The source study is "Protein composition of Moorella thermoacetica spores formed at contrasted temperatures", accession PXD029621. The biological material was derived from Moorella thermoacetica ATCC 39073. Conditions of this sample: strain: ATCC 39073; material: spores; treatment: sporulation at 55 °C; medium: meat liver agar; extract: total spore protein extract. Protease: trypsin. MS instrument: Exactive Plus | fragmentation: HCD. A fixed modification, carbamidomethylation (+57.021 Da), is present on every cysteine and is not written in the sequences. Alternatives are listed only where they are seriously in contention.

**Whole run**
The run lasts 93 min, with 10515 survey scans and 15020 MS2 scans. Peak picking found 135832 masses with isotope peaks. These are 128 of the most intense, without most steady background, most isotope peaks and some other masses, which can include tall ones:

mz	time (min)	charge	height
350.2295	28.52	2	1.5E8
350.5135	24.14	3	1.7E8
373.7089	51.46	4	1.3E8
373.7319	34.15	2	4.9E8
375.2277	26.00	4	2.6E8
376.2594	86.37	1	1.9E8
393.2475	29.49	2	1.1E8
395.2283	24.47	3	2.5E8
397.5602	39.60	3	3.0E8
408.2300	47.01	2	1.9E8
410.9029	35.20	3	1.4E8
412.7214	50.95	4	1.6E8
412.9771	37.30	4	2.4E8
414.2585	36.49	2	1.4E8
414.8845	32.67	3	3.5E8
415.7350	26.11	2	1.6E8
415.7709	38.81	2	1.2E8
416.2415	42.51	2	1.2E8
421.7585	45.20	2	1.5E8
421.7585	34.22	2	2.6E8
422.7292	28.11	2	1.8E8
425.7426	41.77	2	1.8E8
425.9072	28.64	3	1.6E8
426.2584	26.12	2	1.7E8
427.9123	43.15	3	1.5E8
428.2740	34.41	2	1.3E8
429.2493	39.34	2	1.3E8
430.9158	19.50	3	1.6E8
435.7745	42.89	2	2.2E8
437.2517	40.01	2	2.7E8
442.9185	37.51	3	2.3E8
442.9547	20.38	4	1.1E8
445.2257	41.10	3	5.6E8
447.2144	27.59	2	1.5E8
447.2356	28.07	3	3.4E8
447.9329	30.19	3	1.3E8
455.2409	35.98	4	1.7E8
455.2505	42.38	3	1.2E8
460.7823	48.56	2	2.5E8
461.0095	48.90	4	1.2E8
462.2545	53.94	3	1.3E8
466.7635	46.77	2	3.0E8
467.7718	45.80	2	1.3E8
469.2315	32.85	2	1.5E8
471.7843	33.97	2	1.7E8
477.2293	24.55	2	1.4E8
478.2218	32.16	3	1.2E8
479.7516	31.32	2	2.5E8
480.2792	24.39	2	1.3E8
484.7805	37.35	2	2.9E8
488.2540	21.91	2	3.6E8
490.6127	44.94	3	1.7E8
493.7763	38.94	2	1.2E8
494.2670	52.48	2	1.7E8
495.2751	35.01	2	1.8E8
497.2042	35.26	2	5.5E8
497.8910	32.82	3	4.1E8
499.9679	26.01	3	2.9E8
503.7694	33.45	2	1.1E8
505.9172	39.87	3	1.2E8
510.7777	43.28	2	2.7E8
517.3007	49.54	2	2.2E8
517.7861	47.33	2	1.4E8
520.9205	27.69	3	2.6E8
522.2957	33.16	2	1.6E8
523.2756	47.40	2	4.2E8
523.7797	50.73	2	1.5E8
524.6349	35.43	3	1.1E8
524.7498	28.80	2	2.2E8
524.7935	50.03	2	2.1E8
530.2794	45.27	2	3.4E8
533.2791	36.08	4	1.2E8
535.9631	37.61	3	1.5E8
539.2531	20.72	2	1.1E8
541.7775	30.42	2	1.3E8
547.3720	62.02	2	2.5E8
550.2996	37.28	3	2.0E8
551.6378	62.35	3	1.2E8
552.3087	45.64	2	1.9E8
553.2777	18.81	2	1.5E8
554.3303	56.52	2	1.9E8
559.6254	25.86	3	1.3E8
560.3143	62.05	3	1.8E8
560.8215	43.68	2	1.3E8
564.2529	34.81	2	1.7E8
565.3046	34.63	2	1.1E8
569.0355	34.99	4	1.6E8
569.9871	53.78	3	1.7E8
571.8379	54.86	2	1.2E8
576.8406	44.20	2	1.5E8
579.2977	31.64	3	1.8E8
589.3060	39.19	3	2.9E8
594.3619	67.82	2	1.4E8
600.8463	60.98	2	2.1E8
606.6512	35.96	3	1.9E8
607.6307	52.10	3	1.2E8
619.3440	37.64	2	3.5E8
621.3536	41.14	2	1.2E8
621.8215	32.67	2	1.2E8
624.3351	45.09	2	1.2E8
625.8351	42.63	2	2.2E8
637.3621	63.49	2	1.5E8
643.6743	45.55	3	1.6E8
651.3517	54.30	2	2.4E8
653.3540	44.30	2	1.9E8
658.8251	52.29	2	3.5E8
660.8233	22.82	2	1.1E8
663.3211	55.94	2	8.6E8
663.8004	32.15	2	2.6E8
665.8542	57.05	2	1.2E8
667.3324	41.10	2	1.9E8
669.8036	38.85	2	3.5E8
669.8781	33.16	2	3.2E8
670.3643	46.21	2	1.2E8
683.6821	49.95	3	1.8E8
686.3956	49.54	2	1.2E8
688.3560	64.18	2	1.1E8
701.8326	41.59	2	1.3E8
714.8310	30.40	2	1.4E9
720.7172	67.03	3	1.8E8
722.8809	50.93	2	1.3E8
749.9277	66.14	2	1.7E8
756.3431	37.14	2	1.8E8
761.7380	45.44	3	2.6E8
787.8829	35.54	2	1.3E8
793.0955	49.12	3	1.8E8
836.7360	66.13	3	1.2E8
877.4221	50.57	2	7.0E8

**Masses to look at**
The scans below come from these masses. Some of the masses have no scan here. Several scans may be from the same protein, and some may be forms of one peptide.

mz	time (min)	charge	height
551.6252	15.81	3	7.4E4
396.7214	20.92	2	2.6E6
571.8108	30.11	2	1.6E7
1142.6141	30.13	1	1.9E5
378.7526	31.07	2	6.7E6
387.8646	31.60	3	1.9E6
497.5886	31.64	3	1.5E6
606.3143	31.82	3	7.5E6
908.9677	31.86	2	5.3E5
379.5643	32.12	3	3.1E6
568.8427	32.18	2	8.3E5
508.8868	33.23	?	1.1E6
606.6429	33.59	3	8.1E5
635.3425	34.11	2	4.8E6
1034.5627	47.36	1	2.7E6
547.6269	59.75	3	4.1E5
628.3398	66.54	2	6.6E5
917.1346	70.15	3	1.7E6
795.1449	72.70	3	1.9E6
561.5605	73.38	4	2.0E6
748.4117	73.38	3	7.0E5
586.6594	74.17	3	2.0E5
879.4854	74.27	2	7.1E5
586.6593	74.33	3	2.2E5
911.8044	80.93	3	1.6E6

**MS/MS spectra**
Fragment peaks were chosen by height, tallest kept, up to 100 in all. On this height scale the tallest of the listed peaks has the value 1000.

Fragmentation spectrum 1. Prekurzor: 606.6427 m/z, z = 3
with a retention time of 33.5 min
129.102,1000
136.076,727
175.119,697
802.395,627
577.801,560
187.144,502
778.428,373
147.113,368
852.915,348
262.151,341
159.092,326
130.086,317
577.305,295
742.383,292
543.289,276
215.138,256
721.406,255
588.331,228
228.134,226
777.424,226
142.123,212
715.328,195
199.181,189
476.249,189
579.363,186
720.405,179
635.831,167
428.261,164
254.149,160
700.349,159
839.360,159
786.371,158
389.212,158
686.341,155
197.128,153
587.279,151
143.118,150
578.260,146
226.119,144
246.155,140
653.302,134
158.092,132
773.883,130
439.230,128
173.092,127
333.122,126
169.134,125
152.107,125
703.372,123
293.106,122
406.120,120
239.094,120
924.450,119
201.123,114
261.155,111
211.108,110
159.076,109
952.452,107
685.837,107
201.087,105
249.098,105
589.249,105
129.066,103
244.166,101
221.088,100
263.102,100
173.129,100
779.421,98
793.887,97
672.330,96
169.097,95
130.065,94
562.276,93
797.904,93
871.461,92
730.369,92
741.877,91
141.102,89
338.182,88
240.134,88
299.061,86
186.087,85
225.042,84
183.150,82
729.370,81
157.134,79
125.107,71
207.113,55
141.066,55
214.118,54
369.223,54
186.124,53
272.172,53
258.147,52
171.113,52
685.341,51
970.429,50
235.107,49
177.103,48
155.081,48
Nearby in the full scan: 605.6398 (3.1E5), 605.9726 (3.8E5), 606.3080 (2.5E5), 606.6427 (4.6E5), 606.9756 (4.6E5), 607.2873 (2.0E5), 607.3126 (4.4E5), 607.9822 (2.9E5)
Matched peaks: 147.113 = y1 +K, 389.212 = y4 +GGQ, 476.249 = y5 +S, 703.372 = y7 +NL, 871.461 = y9 +PA, 635.831 = y12^2 +N[+0.9840]RQ, 700.349 = y13^2 +E, 773.883 = y14^2 +F, 802.395 = y15^2 +G, 852.915 = y16^2 +T, 215.138 = b2 +LT, 129.102 = y1-H2O, 130.086 = y1-NH3, 258.147 = y2-NH3, 686.341 = y7-NH3, 793.887 = y15-NH3^2, 197.128 = b2-H2O, 254.149 = b3-H2O, 187.144 = a2, 244.166 = a3
Peptide call: LTGFEN[+0.9840]RQPANLSGGQK
Certainty: moderate
Other candidates: LTGFENRQ[+0.9840]PANLSGGQK (very weak)
The fragments leave the site open.
Source protein: ABC transporter related protein (Moth_0707, Q2RKL4)

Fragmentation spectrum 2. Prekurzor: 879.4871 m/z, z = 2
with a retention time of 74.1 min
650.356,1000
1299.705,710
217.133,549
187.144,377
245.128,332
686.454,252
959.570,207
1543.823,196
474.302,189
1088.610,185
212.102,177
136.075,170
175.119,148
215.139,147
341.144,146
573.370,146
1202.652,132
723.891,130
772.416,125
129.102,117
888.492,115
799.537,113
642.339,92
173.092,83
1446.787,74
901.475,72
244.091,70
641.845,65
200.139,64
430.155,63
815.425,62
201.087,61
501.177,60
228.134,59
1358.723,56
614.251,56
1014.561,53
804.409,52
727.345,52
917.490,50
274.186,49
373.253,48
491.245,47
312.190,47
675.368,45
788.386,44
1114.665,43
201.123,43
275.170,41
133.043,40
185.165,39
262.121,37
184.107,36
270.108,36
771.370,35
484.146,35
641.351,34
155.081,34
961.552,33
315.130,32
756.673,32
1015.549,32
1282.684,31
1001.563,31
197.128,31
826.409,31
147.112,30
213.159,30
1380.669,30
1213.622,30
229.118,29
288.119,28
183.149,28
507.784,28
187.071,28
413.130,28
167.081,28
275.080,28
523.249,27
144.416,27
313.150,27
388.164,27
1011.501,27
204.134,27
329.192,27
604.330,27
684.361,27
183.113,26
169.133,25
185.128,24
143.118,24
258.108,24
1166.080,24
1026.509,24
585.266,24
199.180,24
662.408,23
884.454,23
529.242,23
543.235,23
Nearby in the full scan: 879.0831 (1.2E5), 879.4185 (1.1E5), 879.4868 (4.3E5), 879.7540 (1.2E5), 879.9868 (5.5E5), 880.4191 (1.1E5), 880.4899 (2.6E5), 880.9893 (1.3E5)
Matched peaks: 175.119 = y1 +R, 274.186 = y2 +V, 373.253 = y3 +V, 474.302 = y4 +T, 573.370 = y5 +V, 686.454 = y6 +L, 799.537 = y7 +I, 959.570 = y8 +C, 1088.610 = y9 +E, 1202.652 = y10 +N, 1299.705 = y11 +P, 650.356 = y11^2, 723.891 = y12^2 +F, 1543.823 = y13 +P, 772.416 = y13^2, 215.139 = b2 +TI, 312.190 = b3 +P, 1282.684 = y11-NH3, 641.351 = y11-H2O^2, 641.845 = y11-NH3^2, 197.128 = b2-H2O, 187.144 = a2, 183.113 = internal-VT-H2O, 184.107 = internal-PN-CO, 185.165 = internal-LV-CO, 201.123 = internal-VT, 212.102 = internal-PN, 213.159 = internal-LV, 217.133 = internal-PF-CO, 244.091 = internal-NE, 245.128 = internal-PF, 341.144 = internal-PNE, 501.177 = internal-PNEC, 585.266 = internal-PFPNE, 727.345 = internal-PNECIL, 133.043 = immonium C(cam)
Peptide call: TIPFPNECILVTVVR
Certainty: very strong
Source protein: Trk system potassium uptake protein TrkA (Moth_1794, Q2RHJ4)

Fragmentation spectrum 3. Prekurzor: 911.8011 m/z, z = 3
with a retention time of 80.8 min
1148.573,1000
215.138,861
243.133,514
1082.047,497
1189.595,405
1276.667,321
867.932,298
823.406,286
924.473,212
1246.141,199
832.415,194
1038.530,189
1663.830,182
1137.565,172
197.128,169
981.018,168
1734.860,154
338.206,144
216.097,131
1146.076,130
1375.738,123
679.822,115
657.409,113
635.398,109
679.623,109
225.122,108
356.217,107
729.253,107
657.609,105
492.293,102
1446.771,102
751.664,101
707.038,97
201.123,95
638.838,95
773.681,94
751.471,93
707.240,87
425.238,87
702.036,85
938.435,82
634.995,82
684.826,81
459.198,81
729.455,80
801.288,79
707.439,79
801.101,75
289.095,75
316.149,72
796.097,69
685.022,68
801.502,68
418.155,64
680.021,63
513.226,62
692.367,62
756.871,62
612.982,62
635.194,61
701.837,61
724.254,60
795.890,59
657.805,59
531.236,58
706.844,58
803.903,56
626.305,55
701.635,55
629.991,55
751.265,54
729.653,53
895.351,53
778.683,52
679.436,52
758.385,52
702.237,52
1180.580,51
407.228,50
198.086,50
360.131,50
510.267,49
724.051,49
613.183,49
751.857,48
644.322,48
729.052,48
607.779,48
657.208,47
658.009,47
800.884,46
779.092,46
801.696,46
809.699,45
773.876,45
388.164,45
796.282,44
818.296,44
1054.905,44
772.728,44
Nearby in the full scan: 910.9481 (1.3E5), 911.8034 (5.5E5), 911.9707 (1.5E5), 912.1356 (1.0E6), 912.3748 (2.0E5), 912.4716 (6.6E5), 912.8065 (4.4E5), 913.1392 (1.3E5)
Matched peaks: 492.293 = y4, 692.367 = y6 +AE, 823.406 = y7 +M, 938.435 = y8 +D, 1148.573 = y10 +PL, 1276.667 = y11 +K, 638.838 = y11^2, 1375.738 = y12 +V, 1446.771 = y13 +A, 803.903 = y14^2 +C, 1663.830 = y15 +G, 832.415 = y15^2, 1734.860 = y16 +A, 867.932 = y16^2, 924.473 = y17^2 +L, 981.018 = y18^2 +L, 1038.530 = y19^2 +D, 1082.047 = y20^2 +S, 1146.076 = y21^2 +Q, 1189.595 = y22^2 +S, 1246.141 = y23^2 +L, 243.133 = b2 +EI, 356.217 = b3 +L, 1137.565 = y21-NH3^2, 1180.580 = y22-H2O^2, 225.122 = b2-H2O, 338.206 = b3-H2O, 425.238 = b4-H2O, 215.138 = a2, 198.086 = internal-SQ-H2O, 201.123 = internal-LS, 216.097 = internal-SQ, 289.095 = internal-AGC, 316.149 = internal-SDL, 360.131 = internal-AGCA, 388.164 = internal-GCAV, 418.155 = internal-SQSD
Peptide call: EILSQSDLLAGCAVKPLDMAELFGR
Certainty: very strong
Source protein: ABC transporter related protein (Moth_0707, Q2RKL4)

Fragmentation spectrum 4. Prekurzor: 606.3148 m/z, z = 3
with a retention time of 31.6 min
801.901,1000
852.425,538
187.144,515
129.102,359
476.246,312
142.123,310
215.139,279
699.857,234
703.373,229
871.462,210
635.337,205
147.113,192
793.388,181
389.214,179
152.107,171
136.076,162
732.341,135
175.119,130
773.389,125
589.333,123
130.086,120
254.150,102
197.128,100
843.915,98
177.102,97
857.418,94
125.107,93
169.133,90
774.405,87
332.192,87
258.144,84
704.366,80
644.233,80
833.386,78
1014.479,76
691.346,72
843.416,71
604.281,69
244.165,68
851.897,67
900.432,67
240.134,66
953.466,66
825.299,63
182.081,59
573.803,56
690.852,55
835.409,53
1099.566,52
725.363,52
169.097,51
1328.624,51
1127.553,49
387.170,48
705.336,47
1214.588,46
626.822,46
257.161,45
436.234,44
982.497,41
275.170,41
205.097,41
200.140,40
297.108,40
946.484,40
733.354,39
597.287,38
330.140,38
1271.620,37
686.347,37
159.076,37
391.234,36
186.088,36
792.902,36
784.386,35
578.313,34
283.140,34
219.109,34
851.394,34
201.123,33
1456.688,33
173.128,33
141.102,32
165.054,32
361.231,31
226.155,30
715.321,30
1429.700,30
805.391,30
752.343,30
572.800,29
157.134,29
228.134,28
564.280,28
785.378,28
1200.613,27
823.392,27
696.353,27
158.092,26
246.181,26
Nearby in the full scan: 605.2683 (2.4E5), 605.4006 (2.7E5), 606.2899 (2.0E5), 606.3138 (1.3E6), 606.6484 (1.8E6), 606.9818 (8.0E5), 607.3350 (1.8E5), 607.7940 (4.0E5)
Matched peaks: 147.113 = y1 +K, 275.170 = y2 +Q, 332.192 = y3 +G, 389.214 = y4 +G, 476.246 = y5 +S, 589.333 = y6 +L, 703.373 = y7 +N, 774.405 = y8 +A, 871.462 = y9 +P, 436.234 = y9^2, 578.313 = y11^2 +RQ, 635.337 = y12^2 +N, 699.857 = y13^2 +E, 773.389 = y14^2 +F, 801.901 = y15^2 +G, 852.425 = y16^2 +T, 215.139 = b2 +LT, 129.102 = y1-H2O, 130.086 = y1-NH3, 257.161 = y2-H2O, 258.144 = y2-NH3, 686.347 = y7-NH3, 982.497 = y10-NH3, 626.822 = y12-NH3^2, 690.852 = y13-H2O^2, 691.346 = y13-NH3^2, 792.902 = y15-H2O^2, 793.388 = y15-NH3^2, 843.416 = y16-H2O^2, 843.915 = y16-NH3^2, 197.128 = b2-H2O, 254.150 = b3-H2O, 187.144 = a2, 244.165 = a3, 141.102 = internal-PA-CO, 158.092 = internal-AN-CO, 159.076 = internal-TG, 169.097 = internal-PA, 173.128 = internal-LS-CO, 177.102 = internal-GF-CO, 186.088 = internal-AN, 200.140 = internal-NL-CO, 201.123 = internal-LS, 205.097 = internal-GF, 228.134 = internal-NL, 283.140 = internal-PAN, 330.140 = internal-SGGQ
Peptide call: LTGFENRQPANLSGGQK
Certainty: very strong
Source protein: ABC transporter related protein (Moth_0707, Q2RKL4)

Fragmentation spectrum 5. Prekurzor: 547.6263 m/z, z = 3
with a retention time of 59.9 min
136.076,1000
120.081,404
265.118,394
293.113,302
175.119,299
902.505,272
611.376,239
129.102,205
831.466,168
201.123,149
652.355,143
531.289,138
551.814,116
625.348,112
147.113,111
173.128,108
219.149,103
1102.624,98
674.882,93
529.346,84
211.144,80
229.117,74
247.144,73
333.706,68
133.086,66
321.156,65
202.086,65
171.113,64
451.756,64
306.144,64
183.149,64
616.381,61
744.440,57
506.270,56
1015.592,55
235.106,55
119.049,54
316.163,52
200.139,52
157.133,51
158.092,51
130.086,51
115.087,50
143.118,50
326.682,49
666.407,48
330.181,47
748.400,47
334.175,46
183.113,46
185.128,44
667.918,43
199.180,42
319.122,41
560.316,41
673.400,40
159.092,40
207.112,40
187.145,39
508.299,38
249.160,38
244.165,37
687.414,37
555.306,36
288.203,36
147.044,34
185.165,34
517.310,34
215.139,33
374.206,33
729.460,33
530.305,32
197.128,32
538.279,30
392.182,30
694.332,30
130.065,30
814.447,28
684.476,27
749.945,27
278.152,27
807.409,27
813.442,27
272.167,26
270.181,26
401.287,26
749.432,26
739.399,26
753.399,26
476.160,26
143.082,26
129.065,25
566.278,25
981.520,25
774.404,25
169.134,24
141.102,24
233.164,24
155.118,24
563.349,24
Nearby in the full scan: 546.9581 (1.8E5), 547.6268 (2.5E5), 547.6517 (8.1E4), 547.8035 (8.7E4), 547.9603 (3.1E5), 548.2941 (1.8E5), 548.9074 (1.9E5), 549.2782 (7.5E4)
Matched peaks: 147.113 = y1 +K, 560.316 = y4 +RQE, 673.400 = y5 +L, 744.440 = y6 +A, 831.466 = y7 +S, 902.505 = y8 +A, 451.756 = y8^2, 1015.592 = y9 +I, 508.299 = y9^2, 1102.624 = y10 +S, 551.814 = y10^2, 625.348 = y11^2 +F, 674.882 = y12^2 +V, 739.399 = y13^2 +E, 293.113 = b2 +YE, 392.182 = b3 +V, 129.102 = y1-H2O, 130.086 = y1-NH3, 814.447 = y7-NH3, 265.118 = a2, 157.133 = internal-IA-CO, 173.128 = internal-SI-CO, 183.113 = internal-SI-H2O, 185.128 = internal-IA, 201.123 = internal-SI, 207.112 = internal-FS-CO, 219.149 = internal-VF-CO, 229.117 = internal-EV, 235.106 = internal-FS, 247.144 = internal-VF, 316.163 = internal-VFS-H2O, 334.175 = internal-VFS, 120.081 = immonium F, 136.076 = immonium Y
Peptide call: YEVFSIASALRQEK
Certainty: very strong
Source protein: ABC transporter related protein (Moth_0707, Q2RKL4)

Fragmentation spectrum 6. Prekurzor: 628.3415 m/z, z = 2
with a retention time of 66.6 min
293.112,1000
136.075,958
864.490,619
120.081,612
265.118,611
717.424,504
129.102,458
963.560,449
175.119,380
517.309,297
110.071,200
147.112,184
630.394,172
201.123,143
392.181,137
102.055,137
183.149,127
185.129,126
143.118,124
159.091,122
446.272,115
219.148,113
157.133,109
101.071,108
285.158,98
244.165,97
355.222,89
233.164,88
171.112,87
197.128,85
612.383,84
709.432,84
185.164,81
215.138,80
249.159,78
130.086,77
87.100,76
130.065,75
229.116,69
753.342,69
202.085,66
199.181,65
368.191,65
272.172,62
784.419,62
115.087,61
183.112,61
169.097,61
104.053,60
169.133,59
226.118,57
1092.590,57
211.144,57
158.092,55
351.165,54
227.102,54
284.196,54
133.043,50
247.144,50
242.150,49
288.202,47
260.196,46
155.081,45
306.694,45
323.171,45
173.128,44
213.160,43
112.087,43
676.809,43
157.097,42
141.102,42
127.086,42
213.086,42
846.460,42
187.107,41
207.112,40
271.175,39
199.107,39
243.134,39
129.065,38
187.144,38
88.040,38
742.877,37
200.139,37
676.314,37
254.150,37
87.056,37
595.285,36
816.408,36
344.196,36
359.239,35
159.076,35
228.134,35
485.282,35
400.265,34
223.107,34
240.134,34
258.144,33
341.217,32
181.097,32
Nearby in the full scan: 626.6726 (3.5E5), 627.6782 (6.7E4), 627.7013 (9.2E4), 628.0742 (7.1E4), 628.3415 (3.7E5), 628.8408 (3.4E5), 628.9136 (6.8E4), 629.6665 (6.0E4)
Compared with scan 5, the neutral mass is about 385.19 Da lighter. The peaks in common include that scan's b2 and b3. Shifted by that mass: that scan's y7 to 446.272 (y4 here), y8 to 517.309 (y5 here), y9 to 630.394 (y6 here), y10 to 717.424 (y7 here).
Matched peaks: 175.119 = y1 +R, 288.202 = y2 +L, 359.239 = y3 +A, 446.272 = y4 +S, 517.309 = y5 +A, 630.394 = y6 +I, 717.424 = y7 +S, 864.490 = y8 +F, 963.560 = y9 +V, 293.112 = b2 +YE, 392.181 = b3 +V, 158.092 = y1-NH3, 271.175 = y2-NH3, 612.383 = y6-H2O, 306.694 = y6-H2O^2, 265.118 = a2, 157.133 = internal-IA-CO, 159.076 = internal-AS, 173.128 = internal-SI-CO, 183.112 = internal-SI-H2O, 185.129 = internal-IA, 201.123 = internal-SI, 219.148 = internal-VF-CO, 229.116 = internal-EV, 247.144 = internal-VF, 102.055 = immonium E, 112.087 = immonium R-NH3, 120.081 = immonium F, 136.075 = immonium Y
Peptide call: YEVFSIASALR
Certainty: strong
Source protein: ABC transporter related protein (Moth_0707, Q2RKL4)

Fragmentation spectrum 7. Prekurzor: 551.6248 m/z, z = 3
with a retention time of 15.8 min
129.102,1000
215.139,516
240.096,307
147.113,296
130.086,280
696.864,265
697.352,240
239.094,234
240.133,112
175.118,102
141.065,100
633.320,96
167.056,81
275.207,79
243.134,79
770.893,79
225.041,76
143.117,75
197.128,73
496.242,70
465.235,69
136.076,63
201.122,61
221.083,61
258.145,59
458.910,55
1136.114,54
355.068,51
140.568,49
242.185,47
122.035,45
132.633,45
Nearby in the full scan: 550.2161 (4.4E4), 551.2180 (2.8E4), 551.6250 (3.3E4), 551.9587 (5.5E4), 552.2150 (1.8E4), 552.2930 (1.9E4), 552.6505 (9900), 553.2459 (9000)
Matched peaks: no assignments
Peptide call: no confident match

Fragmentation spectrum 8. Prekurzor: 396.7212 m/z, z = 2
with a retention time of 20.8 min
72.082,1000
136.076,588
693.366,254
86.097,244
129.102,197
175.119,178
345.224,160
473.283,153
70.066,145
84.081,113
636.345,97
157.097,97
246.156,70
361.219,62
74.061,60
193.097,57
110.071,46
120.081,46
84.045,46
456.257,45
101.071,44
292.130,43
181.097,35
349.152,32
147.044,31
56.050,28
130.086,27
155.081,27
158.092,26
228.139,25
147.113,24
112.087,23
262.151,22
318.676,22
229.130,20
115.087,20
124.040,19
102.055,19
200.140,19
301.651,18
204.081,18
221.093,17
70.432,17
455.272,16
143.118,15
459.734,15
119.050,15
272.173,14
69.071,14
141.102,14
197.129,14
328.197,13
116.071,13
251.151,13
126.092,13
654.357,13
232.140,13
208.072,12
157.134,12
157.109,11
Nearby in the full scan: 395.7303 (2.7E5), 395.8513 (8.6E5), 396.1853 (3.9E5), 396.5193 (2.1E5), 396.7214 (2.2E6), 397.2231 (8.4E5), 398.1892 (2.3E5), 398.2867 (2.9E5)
Matched peaks: 175.119 = y1 +R, 246.156 = y2 +A, 345.224 = y3 +V, 473.283 = y4 +Q, 636.345 = y5 +Y, 318.676 = y5^2, 693.366 = y6 +G, 157.097 = b2 +VG, 157.109 = y1-H2O, 158.092 = y1-NH3, 229.130 = y2-NH3, 328.197 = y3-NH3, 455.272 = y4-H2O, 456.257 = y4-NH3, 129.102 = a2, 193.097 = internal-GY-CO, 221.093 = internal-GY, 292.130 = internal-YQ, 349.152 = internal-GYQ, 72.082 = immonium V, 84.045 = immonium Q-NH3, 101.071 = immonium Q, 112.087 = immonium R-NH3, 136.076 = immonium Y
Peptide call: VGYQVAR
Certainty: very strong
Source protein: Trk system potassium uptake protein TrkA (Moth_1794, Q2RHJ4)

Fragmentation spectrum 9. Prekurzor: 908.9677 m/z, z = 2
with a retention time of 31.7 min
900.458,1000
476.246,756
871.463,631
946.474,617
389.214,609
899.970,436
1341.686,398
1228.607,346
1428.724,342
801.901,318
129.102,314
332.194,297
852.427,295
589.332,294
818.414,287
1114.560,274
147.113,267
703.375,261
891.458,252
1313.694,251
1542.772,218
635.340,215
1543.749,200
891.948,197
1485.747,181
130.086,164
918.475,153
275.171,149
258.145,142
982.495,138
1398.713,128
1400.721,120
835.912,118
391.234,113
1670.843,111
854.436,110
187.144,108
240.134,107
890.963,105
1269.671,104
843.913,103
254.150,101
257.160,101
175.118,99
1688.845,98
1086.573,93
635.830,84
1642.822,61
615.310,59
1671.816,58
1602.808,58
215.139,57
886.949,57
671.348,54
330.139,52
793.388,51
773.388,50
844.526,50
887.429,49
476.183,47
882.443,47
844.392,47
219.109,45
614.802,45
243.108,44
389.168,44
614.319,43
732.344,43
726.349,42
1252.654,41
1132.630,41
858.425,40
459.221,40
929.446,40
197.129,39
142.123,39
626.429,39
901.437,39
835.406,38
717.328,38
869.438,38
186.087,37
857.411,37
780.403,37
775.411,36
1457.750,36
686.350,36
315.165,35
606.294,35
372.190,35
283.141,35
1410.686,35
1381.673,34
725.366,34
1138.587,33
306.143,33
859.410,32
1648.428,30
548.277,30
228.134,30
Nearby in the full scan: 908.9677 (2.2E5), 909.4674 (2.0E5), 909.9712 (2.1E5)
The same neutral mass as scan 4, at another charge and at about the same time. Recurring here: that scan's y5, y6, y7, y9, y12^2, y14^2, y15^2 and y16^2.
Matched peaks: 147.113 = y1 +K, 275.171 = y2 +Q, 332.194 = y3 +G, 389.214 = y4 +G, 476.246 = y5 +S, 589.332 = y6 +L, 703.375 = y7 +N, 871.463 = y9 +PA, 1269.671 = y12 +NRQ, 635.340 = y12^2, 1398.713 = y13 +E, 773.388 = y14^2 +F, 1602.808 = y15 +G, 801.901 = y15^2, 852.427 = y16^2 +T, 215.139 = b2 +LT, 548.277 = b5 +GFE, 818.414 = b7 +NR, 946.474 = b8 +Q, 1114.560 = b10 +PA, 1228.607 = b11 +N, 614.802 = b11^2, 1341.686 = b12 +L, 671.348 = b12^2, 1428.724 = b13 +S, 1485.747 = b14 +G, 1542.772 = b15 +G, 1670.843 = b16 +Q, 835.912 = b16^2, 129.102 = y1-H2O, 130.086 = y1-NH3, 257.160 = y2-H2O, 258.145 = y2-NH3, 315.165 = y3-NH3, 372.190 = y4-NH3, 459.221 = y5-NH3, 686.350 = y7-NH3, 854.436 = y9-NH3, 982.495 = y10-NH3, 1138.587 = y11-NH3, 1252.654 = y12-NH3, 1381.673 = y13-NH3, 793.388 = y15-NH3^2, 843.913 = y16-NH3^2, 197.129 = b2-H2O, 254.150 = b3-H2O, 929.446 = b8-NH3, 606.294 = b11-NH3^2, 187.144 = a2, 918.475 = a8, 1086.573 = a10, 1313.694 = a12, 1400.721 = a13, 1457.750 = a14, 1642.822 = a16, 899.970 = p-H2O^2, 900.458 = p-NH3^2, 186.087 = internal-AN, 228.134 = internal-NL, 243.108 = internal-GGQ, 283.141 = internal-PAN, 306.143 = internal-TGF, 330.139 = internal-SGGQ, 615.310 = b11^2 13C
Peptide call: LTGFENRQPANLSGGQK
Certainty: very strong
Source protein: ABC transporter related protein (Moth_0707, Q2RKL4)

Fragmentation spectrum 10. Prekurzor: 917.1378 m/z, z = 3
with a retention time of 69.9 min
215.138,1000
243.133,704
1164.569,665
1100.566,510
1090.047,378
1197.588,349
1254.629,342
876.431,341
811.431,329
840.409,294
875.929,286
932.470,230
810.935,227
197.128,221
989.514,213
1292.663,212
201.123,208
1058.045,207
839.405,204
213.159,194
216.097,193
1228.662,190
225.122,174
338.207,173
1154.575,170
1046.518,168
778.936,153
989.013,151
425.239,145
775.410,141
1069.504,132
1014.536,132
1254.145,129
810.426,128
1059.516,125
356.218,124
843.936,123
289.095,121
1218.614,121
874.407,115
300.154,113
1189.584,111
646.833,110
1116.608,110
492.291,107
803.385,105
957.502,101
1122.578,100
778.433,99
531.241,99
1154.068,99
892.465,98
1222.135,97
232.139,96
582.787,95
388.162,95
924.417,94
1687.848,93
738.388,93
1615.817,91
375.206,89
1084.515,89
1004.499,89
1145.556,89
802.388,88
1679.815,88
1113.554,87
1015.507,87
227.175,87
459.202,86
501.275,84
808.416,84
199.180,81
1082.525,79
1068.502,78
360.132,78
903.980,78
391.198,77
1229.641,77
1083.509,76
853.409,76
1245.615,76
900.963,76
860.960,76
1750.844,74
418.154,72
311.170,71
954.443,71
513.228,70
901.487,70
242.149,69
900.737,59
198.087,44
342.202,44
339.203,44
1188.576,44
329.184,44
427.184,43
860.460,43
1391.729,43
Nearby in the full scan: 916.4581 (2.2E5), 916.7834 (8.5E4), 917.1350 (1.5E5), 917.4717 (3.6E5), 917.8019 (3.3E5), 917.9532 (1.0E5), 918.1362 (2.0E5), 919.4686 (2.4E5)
Against scan 3, the neutral mass is about 16.01 Da heavier. Shared peaks include scan 3's b2, b3 and y4. Shifted by that mass, divided by the ion's charge: scan 3's y7 to 839.405, y10 to 1164.569, y11 to 1292.663, y11^2 to 646.833, y12 to 1391.729.
Matched peaks: 232.139 = y2 +GR, 492.291 = y4 +LF, 311.170 = y5^2 +E, 839.405 = y7 +M[+15.9949]A, 1164.569 = y10 +PLD, 582.787 = y10^2, 1292.663 = y11 +K, 646.833 = y11^2, 1391.729 = y12 +V, 1679.815 = y15 +GCA, 840.409 = y15^2, 1750.844 = y16 +A, 875.929 = y16^2, 932.470 = y17^2 +L, 989.013 = y18^2 +L, 1046.518 = y19^2 +D, 1090.047 = y20^2 +S, 1154.068 = y21^2 +Q, 1197.588 = y22^2 +S, 243.133 = b2 +EI, 356.218 = b3 +L, 775.410 = y7-CH4SO, 1100.566 = y10-CH4SO, 1228.662 = y11-CH4SO, 803.385 = y14-NH3^2, 1615.817 = y15-CH4SO, 808.416 = y15-CH4SO^2, 843.936 = y16-CH4SO^2, 1058.045 = y20-CH4SO^2, 1145.556 = y21-NH3^2, 1188.576 = y22-H2O^2, 1245.615 = y23-NH3^2, 225.122 = b2-H2O, 338.207 = b3-H2O, 425.239 = b4-H2O, 215.138 = a2, 198.087 = internal-SQ-H2O, 199.180 = internal-IL-CO, 201.123 = internal-LS, 216.097 = internal-SQ, 227.175 = internal-IL, 242.149 = internal-LAG, 289.095 = internal-AGC, 342.202 = internal-DLL, 360.132 = internal-AGCA, 388.162 = internal-GCAV, 418.154 = internal-SQSD, 876.431 = y16^2 13C, 989.514 = y18^2 13C, 1154.575 = y21^2 13C
Peptide call: EILSQSDLLAGCAVKPLDM[+15.9949]AELFGR
Certainty: very strong
Source protein: ABC transporter related protein (Moth_0707, Q2RKL4)

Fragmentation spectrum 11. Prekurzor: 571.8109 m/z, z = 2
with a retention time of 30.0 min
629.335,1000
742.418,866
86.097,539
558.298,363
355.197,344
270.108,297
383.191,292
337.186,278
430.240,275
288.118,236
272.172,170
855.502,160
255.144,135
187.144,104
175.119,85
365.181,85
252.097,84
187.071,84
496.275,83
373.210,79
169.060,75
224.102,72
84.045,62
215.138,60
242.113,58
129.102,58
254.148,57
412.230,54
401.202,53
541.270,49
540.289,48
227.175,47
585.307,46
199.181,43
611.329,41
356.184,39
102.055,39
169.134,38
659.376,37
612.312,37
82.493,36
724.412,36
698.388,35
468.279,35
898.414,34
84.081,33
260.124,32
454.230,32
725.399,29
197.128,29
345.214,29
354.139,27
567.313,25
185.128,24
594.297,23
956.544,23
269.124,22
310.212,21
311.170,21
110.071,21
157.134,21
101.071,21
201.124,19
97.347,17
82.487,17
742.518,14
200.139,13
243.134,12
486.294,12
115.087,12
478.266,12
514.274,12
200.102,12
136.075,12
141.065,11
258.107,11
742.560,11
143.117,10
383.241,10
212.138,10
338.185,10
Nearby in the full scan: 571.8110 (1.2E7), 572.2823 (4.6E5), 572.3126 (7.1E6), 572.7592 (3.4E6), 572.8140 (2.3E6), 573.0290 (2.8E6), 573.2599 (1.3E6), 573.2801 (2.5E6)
Matched peaks: 175.119 = y1 +R, 272.172 = y2 +P, 430.240 = y4 +GT, 558.298 = y5 +Q, 629.335 = y6 +A, 742.418 = y7 +L, 855.502 = y8 +I, 956.544 = y9 +T, 187.071 = b2 +EG, 288.118 = b3 +T, 401.202 = b4 +I, 255.144 = y2-NH3, 412.230 = y4-H2O, 540.289 = y5-H2O, 541.270 = y5-NH3, 611.329 = y6-H2O, 612.312 = y6-NH3, 724.412 = y7-H2O, 725.399 = y7-NH3, 169.060 = b2-H2O, 270.108 = b3-H2O, 383.191 = b4-H2O, 496.275 = b5-H2O, 567.313 = b6-H2O, 102.055 = a1, 260.124 = a3, 373.210 = a4, 157.134 = internal-LA-CO, 185.128 = internal-LA, 187.144 = internal-TI-CO, 197.128 = internal-TI-H2O, 199.181 = internal-IL-CO, 200.102 = internal-AQ, 215.138 = internal-TI, 227.175 = internal-IL, 84.045 = immonium E-H2O, 86.097 = immonium L/I, 101.071 = immonium Q
Peptide call: EGTILAQGTPR
Certainty: very strong
Source protein: ABC transporter related protein (Moth_0707, Q2RKL4)

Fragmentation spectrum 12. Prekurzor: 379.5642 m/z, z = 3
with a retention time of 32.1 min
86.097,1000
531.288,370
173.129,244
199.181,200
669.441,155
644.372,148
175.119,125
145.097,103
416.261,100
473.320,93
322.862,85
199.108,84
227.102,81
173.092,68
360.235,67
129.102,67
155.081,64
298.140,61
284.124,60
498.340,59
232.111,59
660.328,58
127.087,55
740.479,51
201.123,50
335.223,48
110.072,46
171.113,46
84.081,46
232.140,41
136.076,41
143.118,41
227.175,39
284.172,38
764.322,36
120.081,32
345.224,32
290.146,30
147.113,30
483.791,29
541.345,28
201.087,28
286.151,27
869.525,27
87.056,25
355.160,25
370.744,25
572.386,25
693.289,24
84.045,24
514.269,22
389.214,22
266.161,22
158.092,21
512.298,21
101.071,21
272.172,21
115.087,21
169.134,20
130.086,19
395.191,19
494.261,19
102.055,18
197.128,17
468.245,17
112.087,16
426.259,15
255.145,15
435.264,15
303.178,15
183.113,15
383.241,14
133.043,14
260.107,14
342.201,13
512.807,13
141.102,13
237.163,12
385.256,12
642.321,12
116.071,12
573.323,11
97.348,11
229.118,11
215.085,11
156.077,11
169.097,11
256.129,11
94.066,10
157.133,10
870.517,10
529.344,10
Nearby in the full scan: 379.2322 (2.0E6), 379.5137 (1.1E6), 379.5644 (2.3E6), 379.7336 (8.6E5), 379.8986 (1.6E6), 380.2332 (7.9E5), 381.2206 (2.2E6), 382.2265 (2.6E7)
Matched peaks: 147.113 = y1 +K, 360.235 = y3 +GR, 473.320 = y4 +L, 237.163 = y4^2, 572.386 = y5 +V, 669.441 = y6 +P, 335.223 = y6^2, 740.479 = y7 +A, 370.744 = y7^2, 869.525 = y8 +E, 435.264 = y8^2, 483.791 = y9^2 +P, 322.862 = y9^3, 512.298 = y10^2 +G, 171.113 = b2 +LG, 468.245 = b5 +PEA, 129.102 = y1-H2O, 130.086 = y1-NH3, 426.259 = y8-H2O^2, 143.118 = a2, 284.124 = internal-GPE, 298.140 = internal-PEA, 355.160 = internal-GPEA, 395.191 = internal-PEAP, 494.261 = internal-PEAPV, 84.045 = immonium E-H2O, 84.081 = immonium K-NH3, 86.097 = immonium L/I, 102.055 = immonium E, 112.087 = immonium R-NH3
Peptide call: LGPEAPVLGRK
Certainty: very strong
Source protein: Trk system potassium uptake protein TrkA (Moth_1794, Q2RHJ4)

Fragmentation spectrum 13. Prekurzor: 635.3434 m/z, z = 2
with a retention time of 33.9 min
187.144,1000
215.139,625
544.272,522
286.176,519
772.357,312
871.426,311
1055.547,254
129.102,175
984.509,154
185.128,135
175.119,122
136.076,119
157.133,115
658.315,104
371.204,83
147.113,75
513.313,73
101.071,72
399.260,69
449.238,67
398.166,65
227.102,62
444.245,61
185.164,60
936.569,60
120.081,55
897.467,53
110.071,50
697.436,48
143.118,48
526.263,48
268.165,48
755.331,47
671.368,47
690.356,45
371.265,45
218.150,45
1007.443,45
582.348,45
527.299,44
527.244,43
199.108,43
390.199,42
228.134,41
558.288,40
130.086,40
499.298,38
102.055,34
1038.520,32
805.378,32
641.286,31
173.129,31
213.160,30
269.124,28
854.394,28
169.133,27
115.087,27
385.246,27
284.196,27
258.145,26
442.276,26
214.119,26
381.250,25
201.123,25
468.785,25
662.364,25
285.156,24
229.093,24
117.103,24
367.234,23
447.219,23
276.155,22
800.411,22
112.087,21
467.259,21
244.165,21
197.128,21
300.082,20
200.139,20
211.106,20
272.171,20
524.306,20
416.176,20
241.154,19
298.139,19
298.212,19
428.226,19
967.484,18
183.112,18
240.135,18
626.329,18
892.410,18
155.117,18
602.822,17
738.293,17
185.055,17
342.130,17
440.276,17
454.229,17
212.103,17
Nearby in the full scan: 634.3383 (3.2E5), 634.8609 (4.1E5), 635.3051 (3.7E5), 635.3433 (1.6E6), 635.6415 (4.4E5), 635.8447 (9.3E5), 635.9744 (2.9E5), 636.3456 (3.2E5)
Matched peaks: 147.113 = y1 +K, 276.155 = y2 +E, 390.199 = y3 +N, 447.219 = y4 +G, 544.272 = y5 +P, 658.315 = y6 +N, 772.357 = y7 +N, 871.426 = y8 +V, 984.509 = y9 +L, 1055.547 = y10 +A, 215.139 = b2 +TL, 286.176 = b3 +A, 399.260 = b4 +L, 129.102 = y1-H2O, 130.086 = y1-NH3, 258.145 = y2-H2O, 526.263 = y5-H2O, 527.244 = y5-NH3, 641.286 = y6-NH3, 755.331 = y7-NH3, 854.394 = y8-NH3, 967.484 = y9-NH3, 1038.520 = y10-NH3, 197.128 = b2-H2O, 268.165 = b3-H2O, 381.250 = b4-H2O, 187.144 = a2, 371.265 = a4, 157.133 = internal-LA-CO, 185.128 = internal-LA, 185.164 = internal-LV-CO, 212.103 = internal-NP, 213.160 = internal-LV, 214.119 = internal-VN, 229.093 = internal-NN, 269.124 = internal-NPG, 284.196 = internal-ALV, 298.212 = internal-LAL, 398.166 = internal-PGNE, 102.055 = immonium E
Peptide call: TLALVNNPGNEK
Certainty: very strong
Source protein: Trk system potassium uptake protein TrkA (Moth_1794, Q2RHJ4)

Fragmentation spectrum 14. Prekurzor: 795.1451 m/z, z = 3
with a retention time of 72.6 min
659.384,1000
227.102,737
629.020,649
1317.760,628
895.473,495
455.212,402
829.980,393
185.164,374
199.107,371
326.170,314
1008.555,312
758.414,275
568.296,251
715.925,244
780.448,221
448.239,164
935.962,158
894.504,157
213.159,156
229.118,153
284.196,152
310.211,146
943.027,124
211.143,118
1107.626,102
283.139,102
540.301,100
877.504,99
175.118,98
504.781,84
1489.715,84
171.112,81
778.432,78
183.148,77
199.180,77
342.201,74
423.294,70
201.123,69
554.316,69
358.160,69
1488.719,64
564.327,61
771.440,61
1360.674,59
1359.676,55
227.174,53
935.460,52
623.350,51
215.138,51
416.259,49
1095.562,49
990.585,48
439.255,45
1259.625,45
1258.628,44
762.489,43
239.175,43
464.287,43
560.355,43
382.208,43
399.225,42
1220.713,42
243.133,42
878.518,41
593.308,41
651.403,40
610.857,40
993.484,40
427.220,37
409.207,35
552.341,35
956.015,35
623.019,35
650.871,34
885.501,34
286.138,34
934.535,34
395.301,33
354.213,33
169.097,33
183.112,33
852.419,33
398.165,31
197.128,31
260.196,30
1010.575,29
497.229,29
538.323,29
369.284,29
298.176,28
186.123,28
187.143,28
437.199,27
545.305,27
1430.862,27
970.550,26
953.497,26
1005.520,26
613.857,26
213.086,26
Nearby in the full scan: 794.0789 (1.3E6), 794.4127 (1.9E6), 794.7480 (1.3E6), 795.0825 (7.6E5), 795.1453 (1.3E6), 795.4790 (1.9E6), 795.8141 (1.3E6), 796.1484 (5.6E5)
Matched peaks: no assignments
Peptide call: no confident match

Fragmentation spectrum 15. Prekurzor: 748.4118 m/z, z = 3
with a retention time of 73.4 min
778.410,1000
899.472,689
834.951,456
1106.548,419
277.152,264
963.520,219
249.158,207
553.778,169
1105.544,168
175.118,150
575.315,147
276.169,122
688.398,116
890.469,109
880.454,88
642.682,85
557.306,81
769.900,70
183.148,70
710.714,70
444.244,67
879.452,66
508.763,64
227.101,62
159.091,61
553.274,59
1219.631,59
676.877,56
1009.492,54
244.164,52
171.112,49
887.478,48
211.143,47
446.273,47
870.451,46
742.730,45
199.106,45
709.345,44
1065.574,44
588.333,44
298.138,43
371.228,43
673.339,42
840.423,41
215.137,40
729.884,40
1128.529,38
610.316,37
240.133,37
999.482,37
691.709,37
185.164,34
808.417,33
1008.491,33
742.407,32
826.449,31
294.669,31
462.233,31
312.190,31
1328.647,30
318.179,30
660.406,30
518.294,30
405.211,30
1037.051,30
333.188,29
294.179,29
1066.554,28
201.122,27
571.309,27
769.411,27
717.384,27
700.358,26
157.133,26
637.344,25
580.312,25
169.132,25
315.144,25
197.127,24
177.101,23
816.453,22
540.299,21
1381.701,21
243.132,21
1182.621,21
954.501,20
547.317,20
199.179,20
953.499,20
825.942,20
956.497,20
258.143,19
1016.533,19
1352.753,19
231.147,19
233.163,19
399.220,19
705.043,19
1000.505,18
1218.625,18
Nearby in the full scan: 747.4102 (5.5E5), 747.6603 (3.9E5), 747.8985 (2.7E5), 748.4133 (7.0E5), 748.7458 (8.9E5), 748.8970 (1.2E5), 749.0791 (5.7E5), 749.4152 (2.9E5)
Matched peaks: 175.118 = y1 +R, 588.333 = y4 +AWR, 294.669 = y4^2, 887.478 = y7 +GLE, 444.244 = y7^2, 508.763 = y8^2 +E, 673.339 = y11^2 +TVE, 729.884 = y12^2 +L, 778.410 = y13^2 +P, 834.951 = y14^2 +L, 899.472 = y15^2 +E, 963.520 = y16^2 +K, 642.682 = y16^3, 1037.051 = y17^2 +F, 691.709 = y17^3, 710.714 = y18^3 +G, 171.112 = b2 +LG, 318.179 = b3 +F, 446.273 = b4 +K, 575.315 = b5 +E, 688.398 = b6 +L, 571.309 = y4-NH3, 870.451 = y7-NH3, 1128.529 = y9-NH3, 1328.647 = y11-NH3, 769.411 = y13-H2O^2, 769.900 = y13-NH3^2, 825.942 = y14-H2O^2, 890.469 = y15-H2O^2, 557.306 = b5-H2O, 547.317 = a5, 660.406 = a6, 742.407 = p-H2O^3, 742.730 = p-NH3^3, 183.148 = internal-LP-CO, 197.127 = internal-LT-H2O, 201.122 = internal-TV, 211.143 = internal-LP, 215.137 = internal-LT, 240.133 = internal-KE-H2O, 243.132 = internal-EL, 258.143 = internal-KE, 276.169 = internal-FK, 294.179 = internal-PLT-H2O, 312.190 = internal-PLT, 333.188 = internal-GFK, 371.228 = internal-KEL, 405.211 = internal-FKE, 462.233 = internal-GFKE, 518.294 = internal-FKEL, 540.299 = internal-PLTVE, 159.091 = immonium W, 826.449 = y14-H2O^2 13C
Peptide call: LGFKELPLTVEEGLEAWRR
Certainty: very strong
Source protein: ABC transporter related protein (Moth_0707, Q2RKL4)

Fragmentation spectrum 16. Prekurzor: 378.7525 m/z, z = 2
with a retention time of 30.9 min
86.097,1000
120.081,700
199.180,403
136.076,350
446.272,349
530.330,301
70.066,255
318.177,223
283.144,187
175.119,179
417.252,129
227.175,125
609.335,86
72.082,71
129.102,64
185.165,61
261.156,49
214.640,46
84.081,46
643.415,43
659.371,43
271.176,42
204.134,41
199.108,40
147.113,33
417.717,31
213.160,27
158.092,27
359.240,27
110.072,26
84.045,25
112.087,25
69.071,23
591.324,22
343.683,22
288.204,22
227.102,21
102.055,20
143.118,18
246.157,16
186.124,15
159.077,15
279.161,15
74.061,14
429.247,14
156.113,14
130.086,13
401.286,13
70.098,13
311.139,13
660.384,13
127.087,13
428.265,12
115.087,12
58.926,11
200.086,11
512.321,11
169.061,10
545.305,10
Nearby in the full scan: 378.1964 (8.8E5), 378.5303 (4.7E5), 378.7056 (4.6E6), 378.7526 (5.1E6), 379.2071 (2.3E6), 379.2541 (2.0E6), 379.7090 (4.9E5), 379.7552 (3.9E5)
Matched peaks: 147.113 = y1 +K, 204.134 = y2 +G, 261.156 = y3 +G, 318.177 = y4 +G, 530.330 = y6 +IV, 643.415 = y7 +I, 227.175 = b2 +II, 129.102 = y1-H2O, 130.086 = y1-NH3, 186.124 = y2-H2O, 199.180 = a2, 185.165 = internal-IV-CO, 213.160 = internal-IV, 72.082 = immonium V, 84.081 = immonium K-NH3, 86.097 = immonium L/I
Peptide call: IIIVGGGK
Certainty: very strong
Source protein: Trk system potassium uptake protein TrkA (Moth_1794, Q2RHJ4)

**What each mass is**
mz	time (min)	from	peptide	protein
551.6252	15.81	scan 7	unknown	-
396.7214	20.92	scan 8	VGYQVAR	Trk system potassium uptake protein TrkA (Q2RHJ4)
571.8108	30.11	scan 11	EGTILAQGTPR	ABC transporter related protein (Q2RKL4)
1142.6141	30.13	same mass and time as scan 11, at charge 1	EGTILAQGTPR	ABC transporter related protein (Q2RKL4)
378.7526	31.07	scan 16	IIIVGGGK	Trk system potassium uptake protein TrkA (Q2RHJ4)
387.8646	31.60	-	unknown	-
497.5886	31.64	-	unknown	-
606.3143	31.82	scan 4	LTGFENRQPANLSGGQK	ABC transporter related protein (Q2RKL4)
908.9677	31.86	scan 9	LTGFENRQPANLSGGQK	ABC transporter related protein (Q2RKL4)
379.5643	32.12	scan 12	LGPEAPVLGRK	Trk system potassium uptake protein TrkA (Q2RHJ4)
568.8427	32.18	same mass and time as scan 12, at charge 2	LGPEAPVLGRK	Trk system potassium uptake protein TrkA (Q2RHJ4)
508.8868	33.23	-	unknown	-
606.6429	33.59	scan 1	LTGFEN[+0.9840]RQPANLSGGQK (site uncertain)	ABC transporter related protein (Q2RKL4)
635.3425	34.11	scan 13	TLALVNNPGNEK	Trk system potassium uptake protein TrkA (Q2RHJ4)
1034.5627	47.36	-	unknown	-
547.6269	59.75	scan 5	YEVFSIASALRQEK	ABC transporter related protein (Q2RKL4)
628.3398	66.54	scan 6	YEVFSIASALR	ABC transporter related protein (Q2RKL4)
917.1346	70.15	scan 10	EILSQSDLLAGCAVKPLDM[+15.9949]AELFGR	ABC transporter related protein (Q2RKL4)
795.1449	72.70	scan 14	unknown	-
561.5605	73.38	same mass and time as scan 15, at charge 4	LGFKELPLTVEEGLEAWRR	ABC transporter related protein (Q2RKL4)
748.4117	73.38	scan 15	LGFKELPLTVEEGLEAWRR	ABC transporter related protein (Q2RKL4)
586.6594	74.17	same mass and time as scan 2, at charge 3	TIPFPNECILVTVVR	Trk system potassium uptake protein TrkA (Q2RHJ4)
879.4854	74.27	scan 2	TIPFPNECILVTVVR	Trk system potassium uptake protein TrkA (Q2RHJ4)
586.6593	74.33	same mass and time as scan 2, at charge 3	TIPFPNECILVTVVR	Trk system potassium uptake protein TrkA (Q2RHJ4)
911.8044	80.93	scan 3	EILSQSDLLAGCAVKPLDMAELFGR	ABC transporter related protein (Q2RKL4)

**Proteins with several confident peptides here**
- Scans 1, 3, 4, 5, 6, 9, 10, 11 and 15: 6 peptides of ABC transporter related protein (Moth_0707, Q2RKL4). These scans cover residues 133-149, 180-193 and 218-272 of its 568 residues.
- Scans 2, 8, 12, 13 and 16: 5 peptides of Trk system potassium uptake protein TrkA (Moth_1794, Q2RHJ4). These scans cover residues 3-17, 95-106, 154-164 and 167-181 of its 222 residues.